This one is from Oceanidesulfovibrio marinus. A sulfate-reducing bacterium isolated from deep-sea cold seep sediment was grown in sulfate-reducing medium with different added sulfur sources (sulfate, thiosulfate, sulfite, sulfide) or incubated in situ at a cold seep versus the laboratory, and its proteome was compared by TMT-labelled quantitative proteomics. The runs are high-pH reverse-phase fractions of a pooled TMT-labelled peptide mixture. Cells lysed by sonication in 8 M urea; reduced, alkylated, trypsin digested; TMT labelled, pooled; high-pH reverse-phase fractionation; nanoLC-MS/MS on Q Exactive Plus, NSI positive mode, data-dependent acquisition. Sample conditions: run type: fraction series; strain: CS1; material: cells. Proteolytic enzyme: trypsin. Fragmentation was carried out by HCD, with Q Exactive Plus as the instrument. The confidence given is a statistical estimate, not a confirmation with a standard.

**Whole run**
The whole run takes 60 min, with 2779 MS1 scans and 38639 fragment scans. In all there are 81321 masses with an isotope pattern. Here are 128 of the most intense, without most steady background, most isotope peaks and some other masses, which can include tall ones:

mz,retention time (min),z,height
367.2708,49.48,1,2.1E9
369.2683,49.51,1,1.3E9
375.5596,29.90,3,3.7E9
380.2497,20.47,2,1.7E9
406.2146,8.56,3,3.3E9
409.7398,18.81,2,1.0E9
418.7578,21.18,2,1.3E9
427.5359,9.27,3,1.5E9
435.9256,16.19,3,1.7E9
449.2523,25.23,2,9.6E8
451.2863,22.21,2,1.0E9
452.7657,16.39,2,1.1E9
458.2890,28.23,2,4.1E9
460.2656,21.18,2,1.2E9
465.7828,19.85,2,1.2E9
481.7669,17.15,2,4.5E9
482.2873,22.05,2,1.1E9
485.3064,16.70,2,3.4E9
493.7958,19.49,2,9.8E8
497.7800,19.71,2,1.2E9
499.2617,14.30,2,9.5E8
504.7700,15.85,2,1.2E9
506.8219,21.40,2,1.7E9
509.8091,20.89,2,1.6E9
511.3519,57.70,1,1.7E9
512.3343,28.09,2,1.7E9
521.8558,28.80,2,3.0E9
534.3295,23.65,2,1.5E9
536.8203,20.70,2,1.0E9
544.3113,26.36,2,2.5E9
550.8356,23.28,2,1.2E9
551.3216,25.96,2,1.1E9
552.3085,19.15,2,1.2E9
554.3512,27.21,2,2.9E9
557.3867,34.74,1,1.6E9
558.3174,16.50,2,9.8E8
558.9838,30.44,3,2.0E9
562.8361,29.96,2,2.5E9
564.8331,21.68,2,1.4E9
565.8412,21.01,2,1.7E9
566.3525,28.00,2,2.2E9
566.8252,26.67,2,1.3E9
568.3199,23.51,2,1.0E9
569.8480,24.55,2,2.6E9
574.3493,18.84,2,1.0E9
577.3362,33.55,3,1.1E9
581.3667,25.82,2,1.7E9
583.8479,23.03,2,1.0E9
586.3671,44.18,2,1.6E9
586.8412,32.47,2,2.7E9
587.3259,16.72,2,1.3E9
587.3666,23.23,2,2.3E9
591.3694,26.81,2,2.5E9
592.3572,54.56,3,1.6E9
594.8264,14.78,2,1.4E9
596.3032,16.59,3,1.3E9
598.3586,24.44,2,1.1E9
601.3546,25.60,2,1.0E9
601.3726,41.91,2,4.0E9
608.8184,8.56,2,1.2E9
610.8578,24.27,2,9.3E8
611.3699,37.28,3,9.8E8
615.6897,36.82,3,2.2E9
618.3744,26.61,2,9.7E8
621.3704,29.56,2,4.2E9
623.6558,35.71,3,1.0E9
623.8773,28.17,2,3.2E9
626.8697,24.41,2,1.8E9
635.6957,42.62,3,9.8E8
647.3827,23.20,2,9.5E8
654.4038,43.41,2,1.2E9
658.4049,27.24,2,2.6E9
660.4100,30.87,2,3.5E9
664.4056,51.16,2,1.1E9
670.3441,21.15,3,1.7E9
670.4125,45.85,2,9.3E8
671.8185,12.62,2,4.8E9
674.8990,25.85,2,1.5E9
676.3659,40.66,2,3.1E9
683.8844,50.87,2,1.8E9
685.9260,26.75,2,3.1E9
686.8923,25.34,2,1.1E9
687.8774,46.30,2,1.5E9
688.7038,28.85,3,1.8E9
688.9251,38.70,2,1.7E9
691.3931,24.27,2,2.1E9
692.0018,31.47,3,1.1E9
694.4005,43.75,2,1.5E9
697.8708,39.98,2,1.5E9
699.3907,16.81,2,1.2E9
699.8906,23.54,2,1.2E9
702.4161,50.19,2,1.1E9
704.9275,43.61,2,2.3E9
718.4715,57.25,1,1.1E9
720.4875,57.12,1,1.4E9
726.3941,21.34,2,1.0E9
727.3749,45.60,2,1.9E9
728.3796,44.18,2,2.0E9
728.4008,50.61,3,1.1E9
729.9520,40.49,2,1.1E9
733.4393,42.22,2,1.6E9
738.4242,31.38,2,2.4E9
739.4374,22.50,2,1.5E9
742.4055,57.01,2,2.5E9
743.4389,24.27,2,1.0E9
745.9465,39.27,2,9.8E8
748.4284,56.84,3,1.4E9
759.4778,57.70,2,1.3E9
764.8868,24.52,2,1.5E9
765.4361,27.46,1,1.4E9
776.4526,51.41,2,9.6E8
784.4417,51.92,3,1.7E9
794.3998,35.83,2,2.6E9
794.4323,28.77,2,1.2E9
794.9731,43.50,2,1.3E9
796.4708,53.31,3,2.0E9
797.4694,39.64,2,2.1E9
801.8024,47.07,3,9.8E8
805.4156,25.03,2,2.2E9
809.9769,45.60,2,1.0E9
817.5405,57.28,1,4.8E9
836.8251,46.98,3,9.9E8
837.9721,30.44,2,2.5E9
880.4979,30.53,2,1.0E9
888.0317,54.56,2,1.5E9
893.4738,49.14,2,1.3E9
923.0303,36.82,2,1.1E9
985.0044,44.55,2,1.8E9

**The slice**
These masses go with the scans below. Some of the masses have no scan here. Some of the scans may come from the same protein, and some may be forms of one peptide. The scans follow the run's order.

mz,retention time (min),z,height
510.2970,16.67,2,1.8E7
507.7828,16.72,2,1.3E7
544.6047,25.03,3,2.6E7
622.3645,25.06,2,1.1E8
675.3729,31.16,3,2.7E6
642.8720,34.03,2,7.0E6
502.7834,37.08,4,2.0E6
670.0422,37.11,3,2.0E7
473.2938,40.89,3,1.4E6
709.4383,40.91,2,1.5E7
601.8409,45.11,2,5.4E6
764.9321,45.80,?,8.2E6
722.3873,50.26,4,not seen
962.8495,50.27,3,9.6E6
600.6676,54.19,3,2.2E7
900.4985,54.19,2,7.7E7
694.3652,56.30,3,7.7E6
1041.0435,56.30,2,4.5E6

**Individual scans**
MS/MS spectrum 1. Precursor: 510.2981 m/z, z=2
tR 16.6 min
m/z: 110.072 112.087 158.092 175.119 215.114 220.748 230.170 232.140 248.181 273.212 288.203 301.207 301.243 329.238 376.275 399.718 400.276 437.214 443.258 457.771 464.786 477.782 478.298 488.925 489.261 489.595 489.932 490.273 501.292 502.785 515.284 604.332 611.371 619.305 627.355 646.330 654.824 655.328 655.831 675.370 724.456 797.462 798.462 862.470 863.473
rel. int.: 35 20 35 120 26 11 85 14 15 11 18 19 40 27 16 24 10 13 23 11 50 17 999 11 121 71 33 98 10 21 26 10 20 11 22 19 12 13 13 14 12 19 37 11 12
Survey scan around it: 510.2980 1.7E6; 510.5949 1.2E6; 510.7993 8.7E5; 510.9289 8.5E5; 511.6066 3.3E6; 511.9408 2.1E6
Fragment ions:
| m/z | ion |
|---|---|
| 175.119 | y1 +R |
| 232.140 | y2 +G |
| 329.238 | b1 +[TMT6plex]-V |
| 400.276 | b2 +A |
| 604.332 | b4 +GM[Oxidation] |
| 675.370 | b5 +A |
| 158.092 | y1-NH3 |
| 215.114 | y2-NH3 |
| 627.355 | y7-CH4SO |
| 611.371 | b5-CH4SO |
| 724.456 | b6-CH4SO |
| 301.243 | a1 |
| 478.298 | p-CH4SO++ |
| 501.292 | p-H2O++ |
| 112.087 | immonium R-NH3 |
| 230.170 | tag ion |
Possible peptides:
  [TMT6plex]-VAGM[Oxidation]ALGR - probable
Protein: MEMO1 family protein DQK91_09800 (amrB, A0A6P1ZI51)

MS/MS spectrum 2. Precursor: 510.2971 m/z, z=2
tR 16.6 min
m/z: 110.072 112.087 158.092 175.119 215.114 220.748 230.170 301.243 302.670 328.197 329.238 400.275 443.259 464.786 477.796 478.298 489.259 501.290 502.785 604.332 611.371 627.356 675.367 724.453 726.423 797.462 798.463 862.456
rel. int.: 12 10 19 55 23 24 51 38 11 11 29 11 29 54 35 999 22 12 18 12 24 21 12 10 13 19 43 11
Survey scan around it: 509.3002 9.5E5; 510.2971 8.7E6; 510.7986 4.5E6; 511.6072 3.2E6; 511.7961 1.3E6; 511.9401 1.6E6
The same precursor as scan 1 and at about the same time. Recurring here: that scan's b1, b2, b4, b5 and y1.
Fragment ions:
| m/z | ion |
|---|---|
| 175.119 | y1 +R |
| 329.238 | b1 +[TMT6plex]-V |
| 400.275 | b2 +A |
| 604.332 | b4 +GM[Oxidation] |
| 675.367 | b5 +A |
| 158.092 | y1-NH3 |
| 215.114 | y2-NH3 |
| 328.197 | y3-NH3 |
| 627.356 | y7-CH4SO |
| 611.371 | b5-CH4SO |
| 724.453 | b6-CH4SO |
| 301.243 | a1 |
| 478.298 | p-CH4SO++ |
| 501.290 | p-H2O++ |
| 112.087 | immonium R-NH3 |
| 230.170 | tag ion |
Possible peptides:
  [TMT6plex]-VAGM[Oxidation]ALGR - probable
Protein: MEMO1 family protein DQK91_09800 (amrB, A0A6P1ZI51)

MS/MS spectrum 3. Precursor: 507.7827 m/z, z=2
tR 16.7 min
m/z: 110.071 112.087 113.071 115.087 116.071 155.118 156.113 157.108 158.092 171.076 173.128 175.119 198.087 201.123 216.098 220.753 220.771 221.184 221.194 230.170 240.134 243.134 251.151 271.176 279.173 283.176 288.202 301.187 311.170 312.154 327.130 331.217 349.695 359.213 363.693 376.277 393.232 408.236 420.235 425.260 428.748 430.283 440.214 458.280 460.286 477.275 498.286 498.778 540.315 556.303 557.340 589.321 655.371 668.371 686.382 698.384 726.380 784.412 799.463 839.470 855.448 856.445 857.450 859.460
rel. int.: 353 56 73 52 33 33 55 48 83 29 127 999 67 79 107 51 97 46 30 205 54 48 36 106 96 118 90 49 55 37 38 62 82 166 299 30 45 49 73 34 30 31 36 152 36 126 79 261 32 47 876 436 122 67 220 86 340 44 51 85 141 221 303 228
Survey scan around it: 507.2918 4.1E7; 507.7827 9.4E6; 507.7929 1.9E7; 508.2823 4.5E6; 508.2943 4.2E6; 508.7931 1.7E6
Fragment ions:
| m/z | ion |
|---|---|
| 175.119 | y1 +R |
| 288.202 | y2 +I |
| 460.286 | y4 +TA |
| 557.340 | y5 +P |
| 279.173 | y5++ |
| 686.382 | y6 +E |
| 799.463 | y7 +L |
| 216.098 | b3 +AGS |
| 157.108 | y1-H2O |
| 158.092 | y1-NH3 |
| 271.176 | y2-NH3 |
| 540.315 | y5-NH3 |
| 668.371 | y6-H2O |
| 198.087 | b3-H2O |
| 311.170 | b4-H2O |
| 440.214 | b5-H2O |
| 498.778 | p-H2O++ |
| 112.087 | immonium R-NH3 |
Possible peptides:
  AGSLEPTAIR - confident
Protein: ABC transporter substrate-binding protein (E8L03_12700, A0ABX6NI48)

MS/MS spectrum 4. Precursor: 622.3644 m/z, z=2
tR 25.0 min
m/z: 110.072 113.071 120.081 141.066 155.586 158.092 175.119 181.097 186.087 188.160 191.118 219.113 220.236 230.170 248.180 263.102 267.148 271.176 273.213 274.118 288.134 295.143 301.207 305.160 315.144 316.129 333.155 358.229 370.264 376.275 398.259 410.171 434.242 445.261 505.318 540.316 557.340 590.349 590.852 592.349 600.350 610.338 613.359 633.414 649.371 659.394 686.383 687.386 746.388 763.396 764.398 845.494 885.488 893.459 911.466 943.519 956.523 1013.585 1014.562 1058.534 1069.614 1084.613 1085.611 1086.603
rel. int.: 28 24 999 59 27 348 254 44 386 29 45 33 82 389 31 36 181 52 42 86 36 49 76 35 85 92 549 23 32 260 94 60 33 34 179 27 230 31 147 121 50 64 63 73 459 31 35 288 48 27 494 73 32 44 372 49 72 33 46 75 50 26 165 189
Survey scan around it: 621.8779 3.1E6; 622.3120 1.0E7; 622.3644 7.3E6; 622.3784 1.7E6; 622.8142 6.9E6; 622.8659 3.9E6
Relative to scan 3, this peptide measures about 229.16 Da heavier. The peaks in common include that scan's y1, y5 and y6. Moved by the same mass: scan 3's b3 to 445.261.
Fragment ions:
| m/z | ion |
|---|---|
| 175.119 | y1 +R |
| 557.340 | y5 |
| 686.383 | y6 +E |
| 943.519 | y9 +GSL |
| 301.207 | b1 +[TMT6plex]-A |
| 358.229 | b2 +G |
| 445.261 | b3 +S |
| 687.386 | b5 +LE |
| 885.488 | b7 +PT |
| 956.523 | b8 +A |
| 1069.614 | b9 +I |
| 158.092 | y1-NH3 |
| 271.176 | y2-NH3 |
| 540.316 | y5-NH3 |
| 273.213 | a1 |
| 659.394 | a5 |
| 613.359 | p-H2O++ |
| 230.170 | tag ion |
Possible peptides:
  [TMT6plex]-AGSLEPTAIR - confident
Protein: ABC transporter substrate-binding protein (E8L03_12700, A0ABX6NI48)

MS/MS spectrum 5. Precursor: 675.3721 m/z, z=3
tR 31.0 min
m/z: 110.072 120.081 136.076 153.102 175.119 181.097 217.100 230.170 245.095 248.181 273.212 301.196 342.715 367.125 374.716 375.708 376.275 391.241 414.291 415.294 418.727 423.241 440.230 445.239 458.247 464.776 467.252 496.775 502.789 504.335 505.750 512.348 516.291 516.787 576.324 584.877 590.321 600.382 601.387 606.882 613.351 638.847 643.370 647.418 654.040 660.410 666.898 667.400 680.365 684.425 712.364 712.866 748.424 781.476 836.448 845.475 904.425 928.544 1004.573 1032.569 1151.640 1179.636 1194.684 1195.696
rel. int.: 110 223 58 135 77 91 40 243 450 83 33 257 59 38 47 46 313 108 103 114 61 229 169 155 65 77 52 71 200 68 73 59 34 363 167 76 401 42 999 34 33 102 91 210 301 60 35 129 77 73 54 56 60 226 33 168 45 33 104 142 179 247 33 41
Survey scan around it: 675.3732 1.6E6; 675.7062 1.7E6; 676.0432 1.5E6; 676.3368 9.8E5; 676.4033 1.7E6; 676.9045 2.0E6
Fragment ions:
| m/z | ion |
|---|---|
| 376.275 | y1 +K[TMT6plex] |
| 504.335 | y2 +Q |
| 601.387 | y3 +P |
| 301.196 | y3++ |
| 748.424 | y4 +M[Oxidation] |
| 374.716 | y4++ |
| 845.475 | y5 +P |
| 423.241 | y5++ |
| 496.775 | y6++ +F |
| 836.448 | b5 |
| 418.727 | b5++ |
| 467.252 | b6++ +P |
| 1032.569 | b7 +V |
| 516.787 | b7++ |
| 1179.636 | b8 +F |
| 590.321 | b8++ |
| 638.847 | b9++ +P |
| 712.364 | b10++ +M[Oxidation] |
| 684.425 | y4-CH4SO |
| 342.715 | y4-CH4SO++ |
| 781.476 | y5-CH4SO |
| 391.241 | y5-CH4SO++ |
| 928.544 | y6-CH4SO |
| 464.776 | y6-CH4SO++ |
| 458.247 | b6-H2O++ |
| 1004.573 | a7 |
| 1151.640 | a8 |
| 654.040 | p-CH4SO+++ |
| 217.100 | int. PM[Oxidation]-CO |
| 245.095 | int. PM[Oxidation] |
| 120.081 | immonium F |
| 136.076 | immonium Y |
| 230.170 | tag ion |
| 712.866 | b10++ isotope |
Possible peptides:
  [TMT6plex]-REGYTPVFPM[Oxidation]PQK[TMT6plex] - confident
Protein: ABC transporter substrate-binding protein (E8L03_12700, A0ABX6NI48)

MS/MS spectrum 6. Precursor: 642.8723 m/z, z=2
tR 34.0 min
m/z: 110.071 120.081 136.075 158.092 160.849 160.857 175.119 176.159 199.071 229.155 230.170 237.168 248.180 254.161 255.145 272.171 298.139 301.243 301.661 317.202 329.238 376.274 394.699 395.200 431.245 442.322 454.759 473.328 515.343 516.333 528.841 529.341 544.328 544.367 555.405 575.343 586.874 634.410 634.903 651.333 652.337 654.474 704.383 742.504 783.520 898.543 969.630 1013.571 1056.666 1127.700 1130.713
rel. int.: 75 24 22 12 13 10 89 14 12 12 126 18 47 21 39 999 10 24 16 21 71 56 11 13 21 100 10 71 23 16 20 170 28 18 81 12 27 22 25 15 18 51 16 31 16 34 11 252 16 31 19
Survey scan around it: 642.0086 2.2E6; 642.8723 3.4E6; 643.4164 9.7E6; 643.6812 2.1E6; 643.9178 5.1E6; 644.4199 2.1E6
Fragment ions:
| m/z | ion |
|---|---|
| 175.119 | y1 +R |
| 272.171 | y2 +P |
| 329.238 | b1 +[TMT6plex]-V |
| 442.322 | b2 +L |
| 555.405 | b3 +I |
| 654.474 | b4 +V |
| 783.520 | b5 +E |
| 898.543 | b6 +D |
| 1013.571 | b7 +D |
| 158.092 | y1-NH3 |
| 254.161 | y2-H2O |
| 255.145 | y2-NH3 |
| 301.243 | a1 |
| 230.170 | tag ion |
Possible peptides:
  [TMT6plex]-VLIVEDDPR - confident
Protein: Transcriptional regulatory protein (DQK91_02605, A0A6P1ZLK3)

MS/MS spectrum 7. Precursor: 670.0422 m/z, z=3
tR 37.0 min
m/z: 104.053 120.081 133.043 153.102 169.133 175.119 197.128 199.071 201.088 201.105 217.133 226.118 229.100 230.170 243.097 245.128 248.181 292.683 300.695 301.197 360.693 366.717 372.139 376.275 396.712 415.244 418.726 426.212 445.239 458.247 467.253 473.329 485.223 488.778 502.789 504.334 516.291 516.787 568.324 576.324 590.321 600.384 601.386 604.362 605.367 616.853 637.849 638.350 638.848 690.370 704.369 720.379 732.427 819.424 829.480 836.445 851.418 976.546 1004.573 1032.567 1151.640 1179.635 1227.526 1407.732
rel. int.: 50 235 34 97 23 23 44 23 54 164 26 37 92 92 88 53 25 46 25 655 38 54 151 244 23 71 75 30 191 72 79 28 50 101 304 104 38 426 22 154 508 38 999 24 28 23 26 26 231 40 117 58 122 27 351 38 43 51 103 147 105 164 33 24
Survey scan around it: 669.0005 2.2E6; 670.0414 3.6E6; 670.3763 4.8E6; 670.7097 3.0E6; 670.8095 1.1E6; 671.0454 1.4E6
Relative to scan 5, this peptide measures about 15.99 Da lighter. Shared peaks include scan 5's b7++, b8, b8++, b9++, y1, y2, y3 and y3++. Shifted by that mass, divided by the ion's charge: scan 5's b10++ to 704.369, y4 to 732.427, y4++ to 366.717, y5 to 829.480, y5++ to 415.244.
Fragment ions:
| m/z | ion |
|---|---|
| 376.275 | y1 +K[TMT6plex] |
| 504.334 | y2 +Q |
| 601.386 | y3 +P |
| 301.197 | y3++ |
| 732.427 | y4 +M |
| 366.717 | y4++ |
| 829.480 | y5 +P |
| 415.244 | y5++ |
| 976.546 | y6 +F |
| 488.778 | y6++ |
| 836.445 | b5 |
| 418.726 | b5++ |
| 467.253 | b6++ +P |
| 1032.567 | b7 +V |
| 516.787 | b7++ |
| 1179.635 | b8 +F |
| 590.321 | b8++ |
| 638.848 | b9++ +P |
| 1407.732 | b10 +M |
| 704.369 | b10++ |
| 292.683 | y3-NH3++ |
| 819.424 | b5-NH3 |
| 458.247 | b6-H2O++ |
| 1004.573 | a7 |
| 1151.640 | a8 |
| 169.133 | int. PV-CO |
| 197.128 | int. PV |
| 201.105 | int. PM-CO |
| 217.133 | int. FP-CO |
| 226.118 | int. PQ |
| 229.100 | int. PM |
| 245.128 | int. FP |
| 104.053 | immonium M |
| 120.081 | immonium F |
| 230.170 | tag ion |
Possible peptides:
  [TMT6plex]-REGYTPVFPMPQK[TMT6plex] - confident
Protein: ABC transporter substrate-binding protein (E8L03_12700, A0ABX6NI48)

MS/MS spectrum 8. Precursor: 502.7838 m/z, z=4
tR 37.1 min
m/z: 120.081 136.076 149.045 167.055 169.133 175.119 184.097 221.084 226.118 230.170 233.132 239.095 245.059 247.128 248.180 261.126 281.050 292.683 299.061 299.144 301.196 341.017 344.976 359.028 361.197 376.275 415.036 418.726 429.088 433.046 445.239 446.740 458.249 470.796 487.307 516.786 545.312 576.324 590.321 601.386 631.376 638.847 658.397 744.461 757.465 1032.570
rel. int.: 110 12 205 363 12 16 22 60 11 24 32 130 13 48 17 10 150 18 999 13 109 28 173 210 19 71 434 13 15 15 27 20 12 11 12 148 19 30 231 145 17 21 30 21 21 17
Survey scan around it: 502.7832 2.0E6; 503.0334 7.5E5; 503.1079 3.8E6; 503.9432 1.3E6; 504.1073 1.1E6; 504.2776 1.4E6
The same neutral mass as scan 7, in a different charge state and at about the same time. The peaks in common include that scan's b5++, b7, b7++, b8++, b9++, y1, y3 and y3++.
Fragment ions:
| m/z | ion |
|---|---|
| 376.275 | y1 +K[TMT6plex] |
| 601.386 | y3 +PQ |
| 301.196 | y3++ |
| 418.726 | b5++ |
| 1032.570 | b7 +PV |
| 516.786 | b7++ |
| 590.321 | b8++ +F |
| 638.847 | b9++ +P |
| 487.307 | y2-NH3 |
| 292.683 | y3-NH3++ |
| 458.249 | b6-H2O++ |
| 120.081 | immonium F |
| 136.076 | immonium Y |
| 230.170 | tag ion |
Possible peptides:
  [TMT6plex]-REGYTPVFPMPQK[TMT6plex] - confident
Protein: ABC transporter substrate-binding protein (E8L03_12700, A0ABX6NI48)

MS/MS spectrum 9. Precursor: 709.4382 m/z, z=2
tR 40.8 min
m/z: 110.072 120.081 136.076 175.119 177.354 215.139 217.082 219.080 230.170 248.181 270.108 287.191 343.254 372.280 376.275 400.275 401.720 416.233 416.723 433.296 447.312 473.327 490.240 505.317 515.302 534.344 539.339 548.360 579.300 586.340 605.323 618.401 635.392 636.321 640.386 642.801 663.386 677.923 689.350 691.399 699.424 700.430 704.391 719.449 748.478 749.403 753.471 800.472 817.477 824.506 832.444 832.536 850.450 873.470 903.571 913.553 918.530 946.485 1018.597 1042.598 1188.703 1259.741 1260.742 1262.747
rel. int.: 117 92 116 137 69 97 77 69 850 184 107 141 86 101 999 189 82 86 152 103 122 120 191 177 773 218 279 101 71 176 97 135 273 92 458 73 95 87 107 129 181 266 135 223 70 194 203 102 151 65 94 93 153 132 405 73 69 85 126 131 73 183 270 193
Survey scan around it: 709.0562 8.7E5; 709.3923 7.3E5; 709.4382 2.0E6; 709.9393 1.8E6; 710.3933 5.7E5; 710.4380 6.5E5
Fragment ions:
| m/z | ion |
|---|---|
| 376.275 | y1 +K[TMT6plex] |
| 505.317 | y2 +E |
| 618.401 | y3 +L |
| 719.449 | y4 +T |
| 832.536 | y5 +L |
| 903.571 | y6 +A |
| 1018.597 | y7 +D |
| 287.191 | b1 +[TMT6plex]-G |
| 400.275 | b2 +I |
| 515.302 | b3 +D |
| 586.340 | b4 +A |
| 699.424 | b5 +L |
| 800.472 | b6 +T |
| 913.553 | b7 +L |
| 1042.598 | b8 +E |
| 372.280 | a2 |
| 700.430 | p-H2O++ |
| 230.170 | tag ion |
Possible peptides:
  [TMT6plex]-GIDALTLEK[TMT6plex] - confident
Protein: Transcriptional regulatory protein (DQK91_02605, A0A6P1ZLK3)

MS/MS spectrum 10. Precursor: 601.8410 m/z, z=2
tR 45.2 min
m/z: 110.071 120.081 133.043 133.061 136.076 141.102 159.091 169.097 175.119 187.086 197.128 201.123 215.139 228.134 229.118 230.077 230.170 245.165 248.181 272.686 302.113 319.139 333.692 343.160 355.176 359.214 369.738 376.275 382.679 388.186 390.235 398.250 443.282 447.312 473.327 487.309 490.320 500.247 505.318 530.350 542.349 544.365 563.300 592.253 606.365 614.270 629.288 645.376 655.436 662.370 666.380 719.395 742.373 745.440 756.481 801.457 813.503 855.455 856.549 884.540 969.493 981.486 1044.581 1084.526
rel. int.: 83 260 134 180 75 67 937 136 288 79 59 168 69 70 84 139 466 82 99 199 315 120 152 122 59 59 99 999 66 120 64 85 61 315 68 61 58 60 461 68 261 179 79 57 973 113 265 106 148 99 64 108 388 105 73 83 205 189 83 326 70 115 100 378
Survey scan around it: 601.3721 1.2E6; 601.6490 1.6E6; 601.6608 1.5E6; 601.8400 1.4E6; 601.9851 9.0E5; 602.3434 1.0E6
Fragment ions:
| m/z | ion |
|---|---|
| 133.061 | y1 +N |
| 319.139 | y2 +W |
| 443.282 | b2 +[TMT6plex]-VN |
| 542.349 | b3 +V |
| 655.436 | b4 +I |
| 756.481 | b5 +T |
| 813.503 | b6 +G |
| 884.540 | b7 +A |
| 302.113 | y2-NH3 |
| 856.549 | a7 |
| 159.091 | immonium W |
| 230.170 | tag ion |
Possible peptides:
  [TMT6plex]-VNVITGAWN - confident
Protein: ABC transporter substrate-binding protein (E8L03_12700, A0ABX6NI48)

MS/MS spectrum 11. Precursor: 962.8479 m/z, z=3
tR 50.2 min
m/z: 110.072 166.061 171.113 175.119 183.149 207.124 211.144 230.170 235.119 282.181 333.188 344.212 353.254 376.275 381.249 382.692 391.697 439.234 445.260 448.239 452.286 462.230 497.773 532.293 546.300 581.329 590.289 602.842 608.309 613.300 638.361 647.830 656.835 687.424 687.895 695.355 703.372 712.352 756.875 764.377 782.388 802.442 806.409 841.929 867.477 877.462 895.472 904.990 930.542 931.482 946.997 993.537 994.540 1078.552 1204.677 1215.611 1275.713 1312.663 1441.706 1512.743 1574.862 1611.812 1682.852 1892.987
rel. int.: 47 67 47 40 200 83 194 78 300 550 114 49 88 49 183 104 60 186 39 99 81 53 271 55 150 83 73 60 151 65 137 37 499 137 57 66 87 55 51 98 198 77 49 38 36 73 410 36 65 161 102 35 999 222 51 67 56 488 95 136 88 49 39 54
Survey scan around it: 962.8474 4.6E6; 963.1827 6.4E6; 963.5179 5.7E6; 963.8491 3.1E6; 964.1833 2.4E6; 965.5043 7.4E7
Fragment ions:
| m/z | ion |
|---|---|
| 175.119 | y1 +R |
| 333.188 | y3 +TG |
| 462.230 | y4 +E |
| 590.289 | y5 +Q |
| 703.372 | y6 +L |
| 802.442 | y7 +V |
| 931.482 | y8 +E |
| 1078.552 | y9 +F |
| 1215.611 | y10 +H |
| 608.309 | y10++ |
| 1312.663 | y11 +P |
| 656.835 | y11++ |
| 1441.706 | y12 +E |
| 1512.743 | y13 +A |
| 756.875 | y13++ |
| 1611.812 | y14 +V |
| 806.409 | y14++ |
| 1682.852 | y15 +A |
| 841.929 | y15++ |
| 1892.987 | y17 +PI |
| 946.997 | y17++ |
| 344.212 | b1 +[TMT6plex]-N |
| 445.260 | b2 +T |
| 532.293 | b3 +S |
| 695.355 | b4 +Y |
| 782.388 | b5 +S |
| 895.472 | b6 +I |
| 994.540 | b7 +V |
| 1204.677 | b9 +PI |
| 1275.713 | b10 +A |
| 1574.862 | b13 +VAE |
| 904.990 | b15++ +PH |
| 647.830 | y11-H2O++ |
| 712.352 | y12-H2O++ |
| 764.377 | b5-H2O |
| 877.462 | b6-H2O |
| 867.477 | a6 |
| 171.113 | int. AV |
| 183.149 | int. PI-CO |
| 207.124 | int. PH-CO |
| 211.144 | int. PI |
| 235.119 | int. PH |
| 282.181 | int. PIA |
| 381.249 | int. VPIA |
| 452.286 | int. PIAVA |
| 581.329 | int. PIAVAE |
| 110.072 | immonium H |
| 230.170 | tag ion |
Possible peptides:
  [TMT6plex]-NTSYSIVPIAVAEPHFEVLQETGR - confident
Protein: MEMO1 family protein DQK91_09800 (amrB, A0A6P1ZI51)

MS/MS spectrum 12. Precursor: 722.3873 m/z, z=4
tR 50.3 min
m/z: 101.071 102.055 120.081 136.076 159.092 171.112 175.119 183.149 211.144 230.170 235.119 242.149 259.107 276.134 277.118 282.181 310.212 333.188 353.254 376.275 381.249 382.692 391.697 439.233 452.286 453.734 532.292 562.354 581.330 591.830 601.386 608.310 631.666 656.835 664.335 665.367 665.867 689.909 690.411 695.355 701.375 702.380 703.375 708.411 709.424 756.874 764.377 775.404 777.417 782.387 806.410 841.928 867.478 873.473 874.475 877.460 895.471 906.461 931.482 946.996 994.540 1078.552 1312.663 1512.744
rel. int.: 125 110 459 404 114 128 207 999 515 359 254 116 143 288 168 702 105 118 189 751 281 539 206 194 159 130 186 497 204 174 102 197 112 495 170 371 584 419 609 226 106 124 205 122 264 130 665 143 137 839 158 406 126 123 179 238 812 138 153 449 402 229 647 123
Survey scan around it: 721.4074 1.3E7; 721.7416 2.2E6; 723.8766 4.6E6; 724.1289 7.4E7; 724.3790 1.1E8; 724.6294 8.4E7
The same neutral mass as scan 11, in a different charge state and at about the same time. Shared peaks include scan 11's y10++, y11, y11++, y13, y13++, y14++, y15++ and y17++.
Fragment ions:
| m/z | ion |
|---|---|
| 175.119 | y1 +R |
| 333.188 | y3 +TG |
| 703.375 | y6 +LQE |
| 931.482 | y8 +EV |
| 1078.552 | y9 +F |
| 608.310 | y10++ +H |
| 1312.663 | y11 +P |
| 656.835 | y11++ |
| 1512.744 | y13 +AE |
| 756.874 | y13++ |
| 806.410 | y14++ +V |
| 841.928 | y15++ +A |
| 946.996 | y17++ +PI |
| 631.666 | y17+++ |
| 702.380 | y19+++ +IV |
| 532.292 | b3 +[TMT6plex]-NTS |
| 695.355 | b4 +Y |
| 782.387 | b5 +S |
| 895.471 | b6 +I |
| 994.540 | b7 +V |
| 764.377 | b5-H2O |
| 877.460 | b6-H2O |
| 867.478 | a6 |
| 171.112 | int. AV |
| 183.149 | int. PI-CO |
| 211.144 | int. PI |
| 235.119 | int. PH |
| 242.149 | int. LQ |
| 259.107 | int. FE-H2O |
| 277.118 | int. FE |
| 282.181 | int. PIA |
| 310.212 | int. IVP |
| 381.249 | int. VPIA |
| 452.286 | int. PIAVA |
| 581.330 | int. PIAVAE |
| 101.071 | immonium Q |
| 102.055 | immonium E |
| 120.081 | immonium F |
| 136.076 | immonium Y |
| 230.170 | tag ion |
Possible peptides:
  [TMT6plex]-NTSYSIVPIAVAEPHFEVLQETGR - confident
Protein: MEMO1 family protein DQK91_09800 (amrB, A0A6P1ZI51)
Likely interfering peptide: [TMT6plex]-VM[Oxidation]GMLESC[Carbamidomethyl]SSQFWK[TMT6plex], charge 3, m/z 722.03; its peaks: y1 376.275, y2 562.354, b4 664.335, y3 709.424, b5 777.417, b6 906.461

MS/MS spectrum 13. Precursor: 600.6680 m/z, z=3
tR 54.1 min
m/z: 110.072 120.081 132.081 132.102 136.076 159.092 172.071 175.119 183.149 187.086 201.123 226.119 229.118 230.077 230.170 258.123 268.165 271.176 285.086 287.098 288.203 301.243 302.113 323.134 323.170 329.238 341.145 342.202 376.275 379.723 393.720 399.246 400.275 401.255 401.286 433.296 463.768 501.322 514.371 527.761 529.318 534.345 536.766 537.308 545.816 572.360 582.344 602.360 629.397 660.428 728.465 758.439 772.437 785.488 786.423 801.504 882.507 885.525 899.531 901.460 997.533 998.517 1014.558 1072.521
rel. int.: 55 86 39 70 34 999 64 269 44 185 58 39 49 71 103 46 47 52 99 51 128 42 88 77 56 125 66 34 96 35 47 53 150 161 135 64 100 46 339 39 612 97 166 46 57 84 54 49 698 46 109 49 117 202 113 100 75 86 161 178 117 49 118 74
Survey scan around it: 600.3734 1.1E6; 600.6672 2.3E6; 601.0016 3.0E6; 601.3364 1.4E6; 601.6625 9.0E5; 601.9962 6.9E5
Fragment ions:
| m/z | ion |
|---|---|
| 175.119 | y1 +R |
| 288.203 | y2 +L |
| 401.286 | y3 +L |
| 514.371 | y4 +L |
| 629.397 | y5 +D |
| 728.465 | y6 +V |
| 785.488 | y7 +G |
| 899.531 | y8 +N |
| 1014.558 | y9 +D |
| 329.238 | b1 +[TMT6plex]-V |
| 400.275 | b2 +A |
| 529.318 | b3 +E |
| 901.460 | b6 +AWD |
| 1072.521 | b8 +NG |
| 271.176 | y2-NH3 |
| 882.507 | y8-NH3 |
| 997.533 | y9-NH3 |
| 582.344 | b4-H2O |
| 301.243 | a1 |
| 501.322 | a3 |
| 172.071 | int. NG |
| 201.123 | int. DL-CO |
| 229.118 | int. DL |
| 230.077 | int. DN |
| 258.123 | int. AW |
| 287.098 | int. DNG |
| 302.113 | int. WD |
| 342.202 | int. DLL |
| 159.092 | immonium W |
| 230.170 | tag ion |
Possible peptides:
  [TMT6plex]-VAEAWDNGVDLLLR - confident
Protein: Nitroreductase (E8L03_02205, A0ABX6NC36)

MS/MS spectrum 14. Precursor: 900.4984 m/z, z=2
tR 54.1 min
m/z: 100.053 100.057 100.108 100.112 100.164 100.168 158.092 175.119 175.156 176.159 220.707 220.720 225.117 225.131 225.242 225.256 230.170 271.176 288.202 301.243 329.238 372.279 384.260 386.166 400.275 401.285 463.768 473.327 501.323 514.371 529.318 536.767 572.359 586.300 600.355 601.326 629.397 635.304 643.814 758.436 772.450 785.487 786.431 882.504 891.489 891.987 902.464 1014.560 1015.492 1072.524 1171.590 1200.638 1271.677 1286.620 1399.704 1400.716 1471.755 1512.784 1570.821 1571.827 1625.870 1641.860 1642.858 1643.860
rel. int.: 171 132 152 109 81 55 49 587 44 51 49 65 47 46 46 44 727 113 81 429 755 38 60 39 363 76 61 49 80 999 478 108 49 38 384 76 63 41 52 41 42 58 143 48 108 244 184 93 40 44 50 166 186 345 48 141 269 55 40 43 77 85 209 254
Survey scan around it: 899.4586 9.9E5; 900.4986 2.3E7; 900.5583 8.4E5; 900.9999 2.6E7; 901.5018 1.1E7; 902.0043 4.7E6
Same neutral mass as scan 13, at another charge and at about the same time. Shared peaks include scan 13's b8, y1, y2, y3, y4, y5, y7 and y9.
Fragment ions:
| m/z | ion |
|---|---|
| 175.119 | y1 +R |
| 288.202 | y2 +L |
| 401.285 | y3 +L |
| 514.371 | y4 +L |
| 629.397 | y5 +D |
| 785.487 | y7 +GV |
| 1014.560 | y9 +DN |
| 1200.638 | y10 +W |
| 1271.677 | y11 +A |
| 1400.716 | y12 +E |
| 1471.755 | y13 +A |
| 329.238 | b1 +[TMT6plex]-V |
| 400.275 | b2 +A |
| 529.318 | b3 +E |
| 600.355 | b4 +A |
| 786.431 | b5 +W |
| 1072.524 | b8 +DNG |
| 1171.590 | b9 +V |
| 1286.620 | b10 +D |
| 1399.704 | b11 +L |
| 1512.784 | b12 +L |
| 1625.870 | b13 +L |
| 158.092 | y1-NH3 |
| 271.176 | y2-NH3 |
| 384.260 | y3-NH3 |
| 882.504 | y8-NH3 |
| 301.243 | a1 |
| 372.279 | a2 |
| 501.323 | a3 |
| 572.359 | a4 |
| 758.436 | a5 |
| 891.489 | p-H2O++ |
| 891.987 | p-NH3++ |
| 386.166 | int. DNGV |
| 230.170 | tag ion |
Possible peptides:
  [TMT6plex]-VAEAWDNGVDLLLR - confident
Protein: Nitroreductase (E8L03_02205, A0ABX6NC36)

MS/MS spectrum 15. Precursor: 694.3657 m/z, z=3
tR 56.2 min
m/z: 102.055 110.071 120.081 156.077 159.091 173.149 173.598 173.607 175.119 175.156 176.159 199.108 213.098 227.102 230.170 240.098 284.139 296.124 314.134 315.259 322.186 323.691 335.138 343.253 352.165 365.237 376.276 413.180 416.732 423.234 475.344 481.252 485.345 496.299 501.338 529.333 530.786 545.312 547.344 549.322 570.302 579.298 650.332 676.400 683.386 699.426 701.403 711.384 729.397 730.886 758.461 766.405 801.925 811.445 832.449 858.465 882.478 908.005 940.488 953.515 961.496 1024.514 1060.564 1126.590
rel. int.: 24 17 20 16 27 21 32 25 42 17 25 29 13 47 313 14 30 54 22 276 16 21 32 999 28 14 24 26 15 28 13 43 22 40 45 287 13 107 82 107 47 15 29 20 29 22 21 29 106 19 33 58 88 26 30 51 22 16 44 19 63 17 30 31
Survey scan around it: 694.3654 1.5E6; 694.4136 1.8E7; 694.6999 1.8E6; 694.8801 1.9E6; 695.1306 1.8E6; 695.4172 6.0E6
Fragment ions:
| m/z | ion |
|---|---|
| 175.119 | y1 +R |
| 322.186 | y2 +F |
| 423.234 | y3 +T |
| 570.302 | y4 +F |
| 683.386 | y5 +L |
| 811.445 | y6 +Q |
| 940.488 | y7 +E |
| 1126.590 | y9 +SV |
| 545.312 | b3 +[TMT6plex]-SLD |
| 729.397 | b5 +PS |
| 711.384 | b5-H2O |
| 1024.514 | b8-H2O |
| 701.403 | a5 |
| 102.055 | immonium E |
| 120.081 | immonium F |
| 230.170 | tag ion |
Possible peptides:
  [TMT6plex]-SLDPSPESVEQLFTFR - probable
Protein: Nitroreductase (E8L03_02205, A0ABX6NC36)

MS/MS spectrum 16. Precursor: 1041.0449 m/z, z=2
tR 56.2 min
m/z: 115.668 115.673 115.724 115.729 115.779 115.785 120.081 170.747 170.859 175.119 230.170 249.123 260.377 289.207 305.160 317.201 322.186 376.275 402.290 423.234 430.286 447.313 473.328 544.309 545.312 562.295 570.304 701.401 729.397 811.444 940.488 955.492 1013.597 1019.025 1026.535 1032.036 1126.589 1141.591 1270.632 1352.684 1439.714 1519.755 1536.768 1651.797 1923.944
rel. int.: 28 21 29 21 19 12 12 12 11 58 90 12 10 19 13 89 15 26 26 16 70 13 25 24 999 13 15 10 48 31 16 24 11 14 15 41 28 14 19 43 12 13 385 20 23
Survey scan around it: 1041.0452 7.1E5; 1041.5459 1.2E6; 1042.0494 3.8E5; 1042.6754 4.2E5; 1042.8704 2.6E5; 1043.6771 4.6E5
Same neutral mass as scan 15, in a different charge state and at about the same time. The peaks in common include scan 15's b5, y1, y2, y3, y4, y6, y7 and y9.
Fragment ions:
| m/z | ion |
|---|---|
| 175.119 | y1 +R |
| 322.186 | y2 +F |
| 423.234 | y3 +T |
| 570.304 | y4 +F |
| 811.444 | y6 +QL |
| 940.488 | y7 +E |
| 1126.589 | y9 +SV |
| 1352.684 | y11 +PE |
| 1439.714 | y12 +S |
| 1536.768 | y13 +P |
| 1651.797 | y14 +D |
| 317.201 | b1 +[TMT6plex]-S |
| 430.286 | b2 +L |
| 545.312 | b3 +D |
| 729.397 | b5 +PS |
| 955.492 | b7 +PE |
| 1141.591 | b9 +SV |
| 1270.632 | b10 +E |
| 305.160 | y2-NH3 |
| 289.207 | a1 |
| 402.290 | a2 |
| 701.401 | a5 |
| 1032.036 | p-H2O++ |
| 249.123 | int. FT |
| 120.081 | immonium F |
| 230.170 | tag ion |
Possible peptides:
  [TMT6plex]-SLDPSPESVEQLFTFR - confident
Protein: Nitroreductase (E8L03_02205, A0ABX6NC36)

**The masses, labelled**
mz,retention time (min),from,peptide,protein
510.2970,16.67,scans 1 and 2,[TMT6plex]-VAGM[Oxidation]ALGR,amrB
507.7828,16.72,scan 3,AGSLEPTAIR,ABC transporter substrate-binding protein (A0ABX6NI48)
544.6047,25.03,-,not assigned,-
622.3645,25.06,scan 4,[TMT6plex]-AGSLEPTAIR,ABC transporter substrate-binding protein (A0ABX6NI48)
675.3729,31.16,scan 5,[TMT6plex]-REGYTPVFPM[Oxidation]PQK[TMT6plex],ABC transporter substrate-binding protein (A0ABX6NI48)
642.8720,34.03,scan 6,[TMT6plex]-VLIVEDDPR,Transcriptional regulatory protein (A0A6P1ZLK3)
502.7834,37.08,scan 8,[TMT6plex]-REGYTPVFPMPQK[TMT6plex],ABC transporter substrate-binding protein (A0ABX6NI48)
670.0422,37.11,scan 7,[TMT6plex]-REGYTPVFPMPQK[TMT6plex],ABC transporter substrate-binding protein (A0ABX6NI48)
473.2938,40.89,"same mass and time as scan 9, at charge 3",[TMT6plex]-GIDALTLEK[TMT6plex],Transcriptional regulatory protein (A0A6P1ZLK3)
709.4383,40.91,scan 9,[TMT6plex]-GIDALTLEK[TMT6plex],Transcriptional regulatory protein (A0A6P1ZLK3)
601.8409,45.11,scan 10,[TMT6plex]-VNVITGAWN,ABC transporter substrate-binding protein (A0ABX6NI48)
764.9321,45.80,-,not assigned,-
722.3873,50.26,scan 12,[TMT6plex]-NTSYSIVPIAVAEPHFEVLQETGR,amrB
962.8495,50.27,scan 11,[TMT6plex]-NTSYSIVPIAVAEPHFEVLQETGR,amrB
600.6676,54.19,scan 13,[TMT6plex]-VAEAWDNGVDLLLR,Nitroreductase (A0ABX6NC36)
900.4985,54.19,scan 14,[TMT6plex]-VAEAWDNGVDLLLR,Nitroreductase (A0ABX6NC36)
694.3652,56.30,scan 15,[TMT6plex]-SLDPSPESVEQLFTFR,Nitroreductase (A0ABX6NC36)
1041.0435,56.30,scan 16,[TMT6plex]-SLDPSPESVEQLFTFR,Nitroreductase (A0ABX6NC36)

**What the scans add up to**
- Scans 1, 2, 11 and 12: 2 peptides of MEMO1 family protein DQK91_09800 (amrB, A0A6P1ZI51). These scans cover residues 54-61 and 142-165 of its 273 residues.
- Scans 3, 4, 5, 7, 8 and 10: 3 peptides of ABC transporter substrate-binding protein (E8L03_12700, A0ABX6NI48). These scans cover residues 101-109, 333-342 and 399-411 of its 411 residues.
- Scans 6 and 9: 2 peptides of Transcriptional regulatory protein (DQK91_02605, A0A6P1ZLK3). These scans cover residues 6-14 and 158-166 of its 228 residues.
- Scans 13, 14, 15 and 16: 2 peptides of Nitroreductase (E8L03_02205, A0ABX6NC36). These scans cover residues 75-90 and 156-169 of its 263 residues.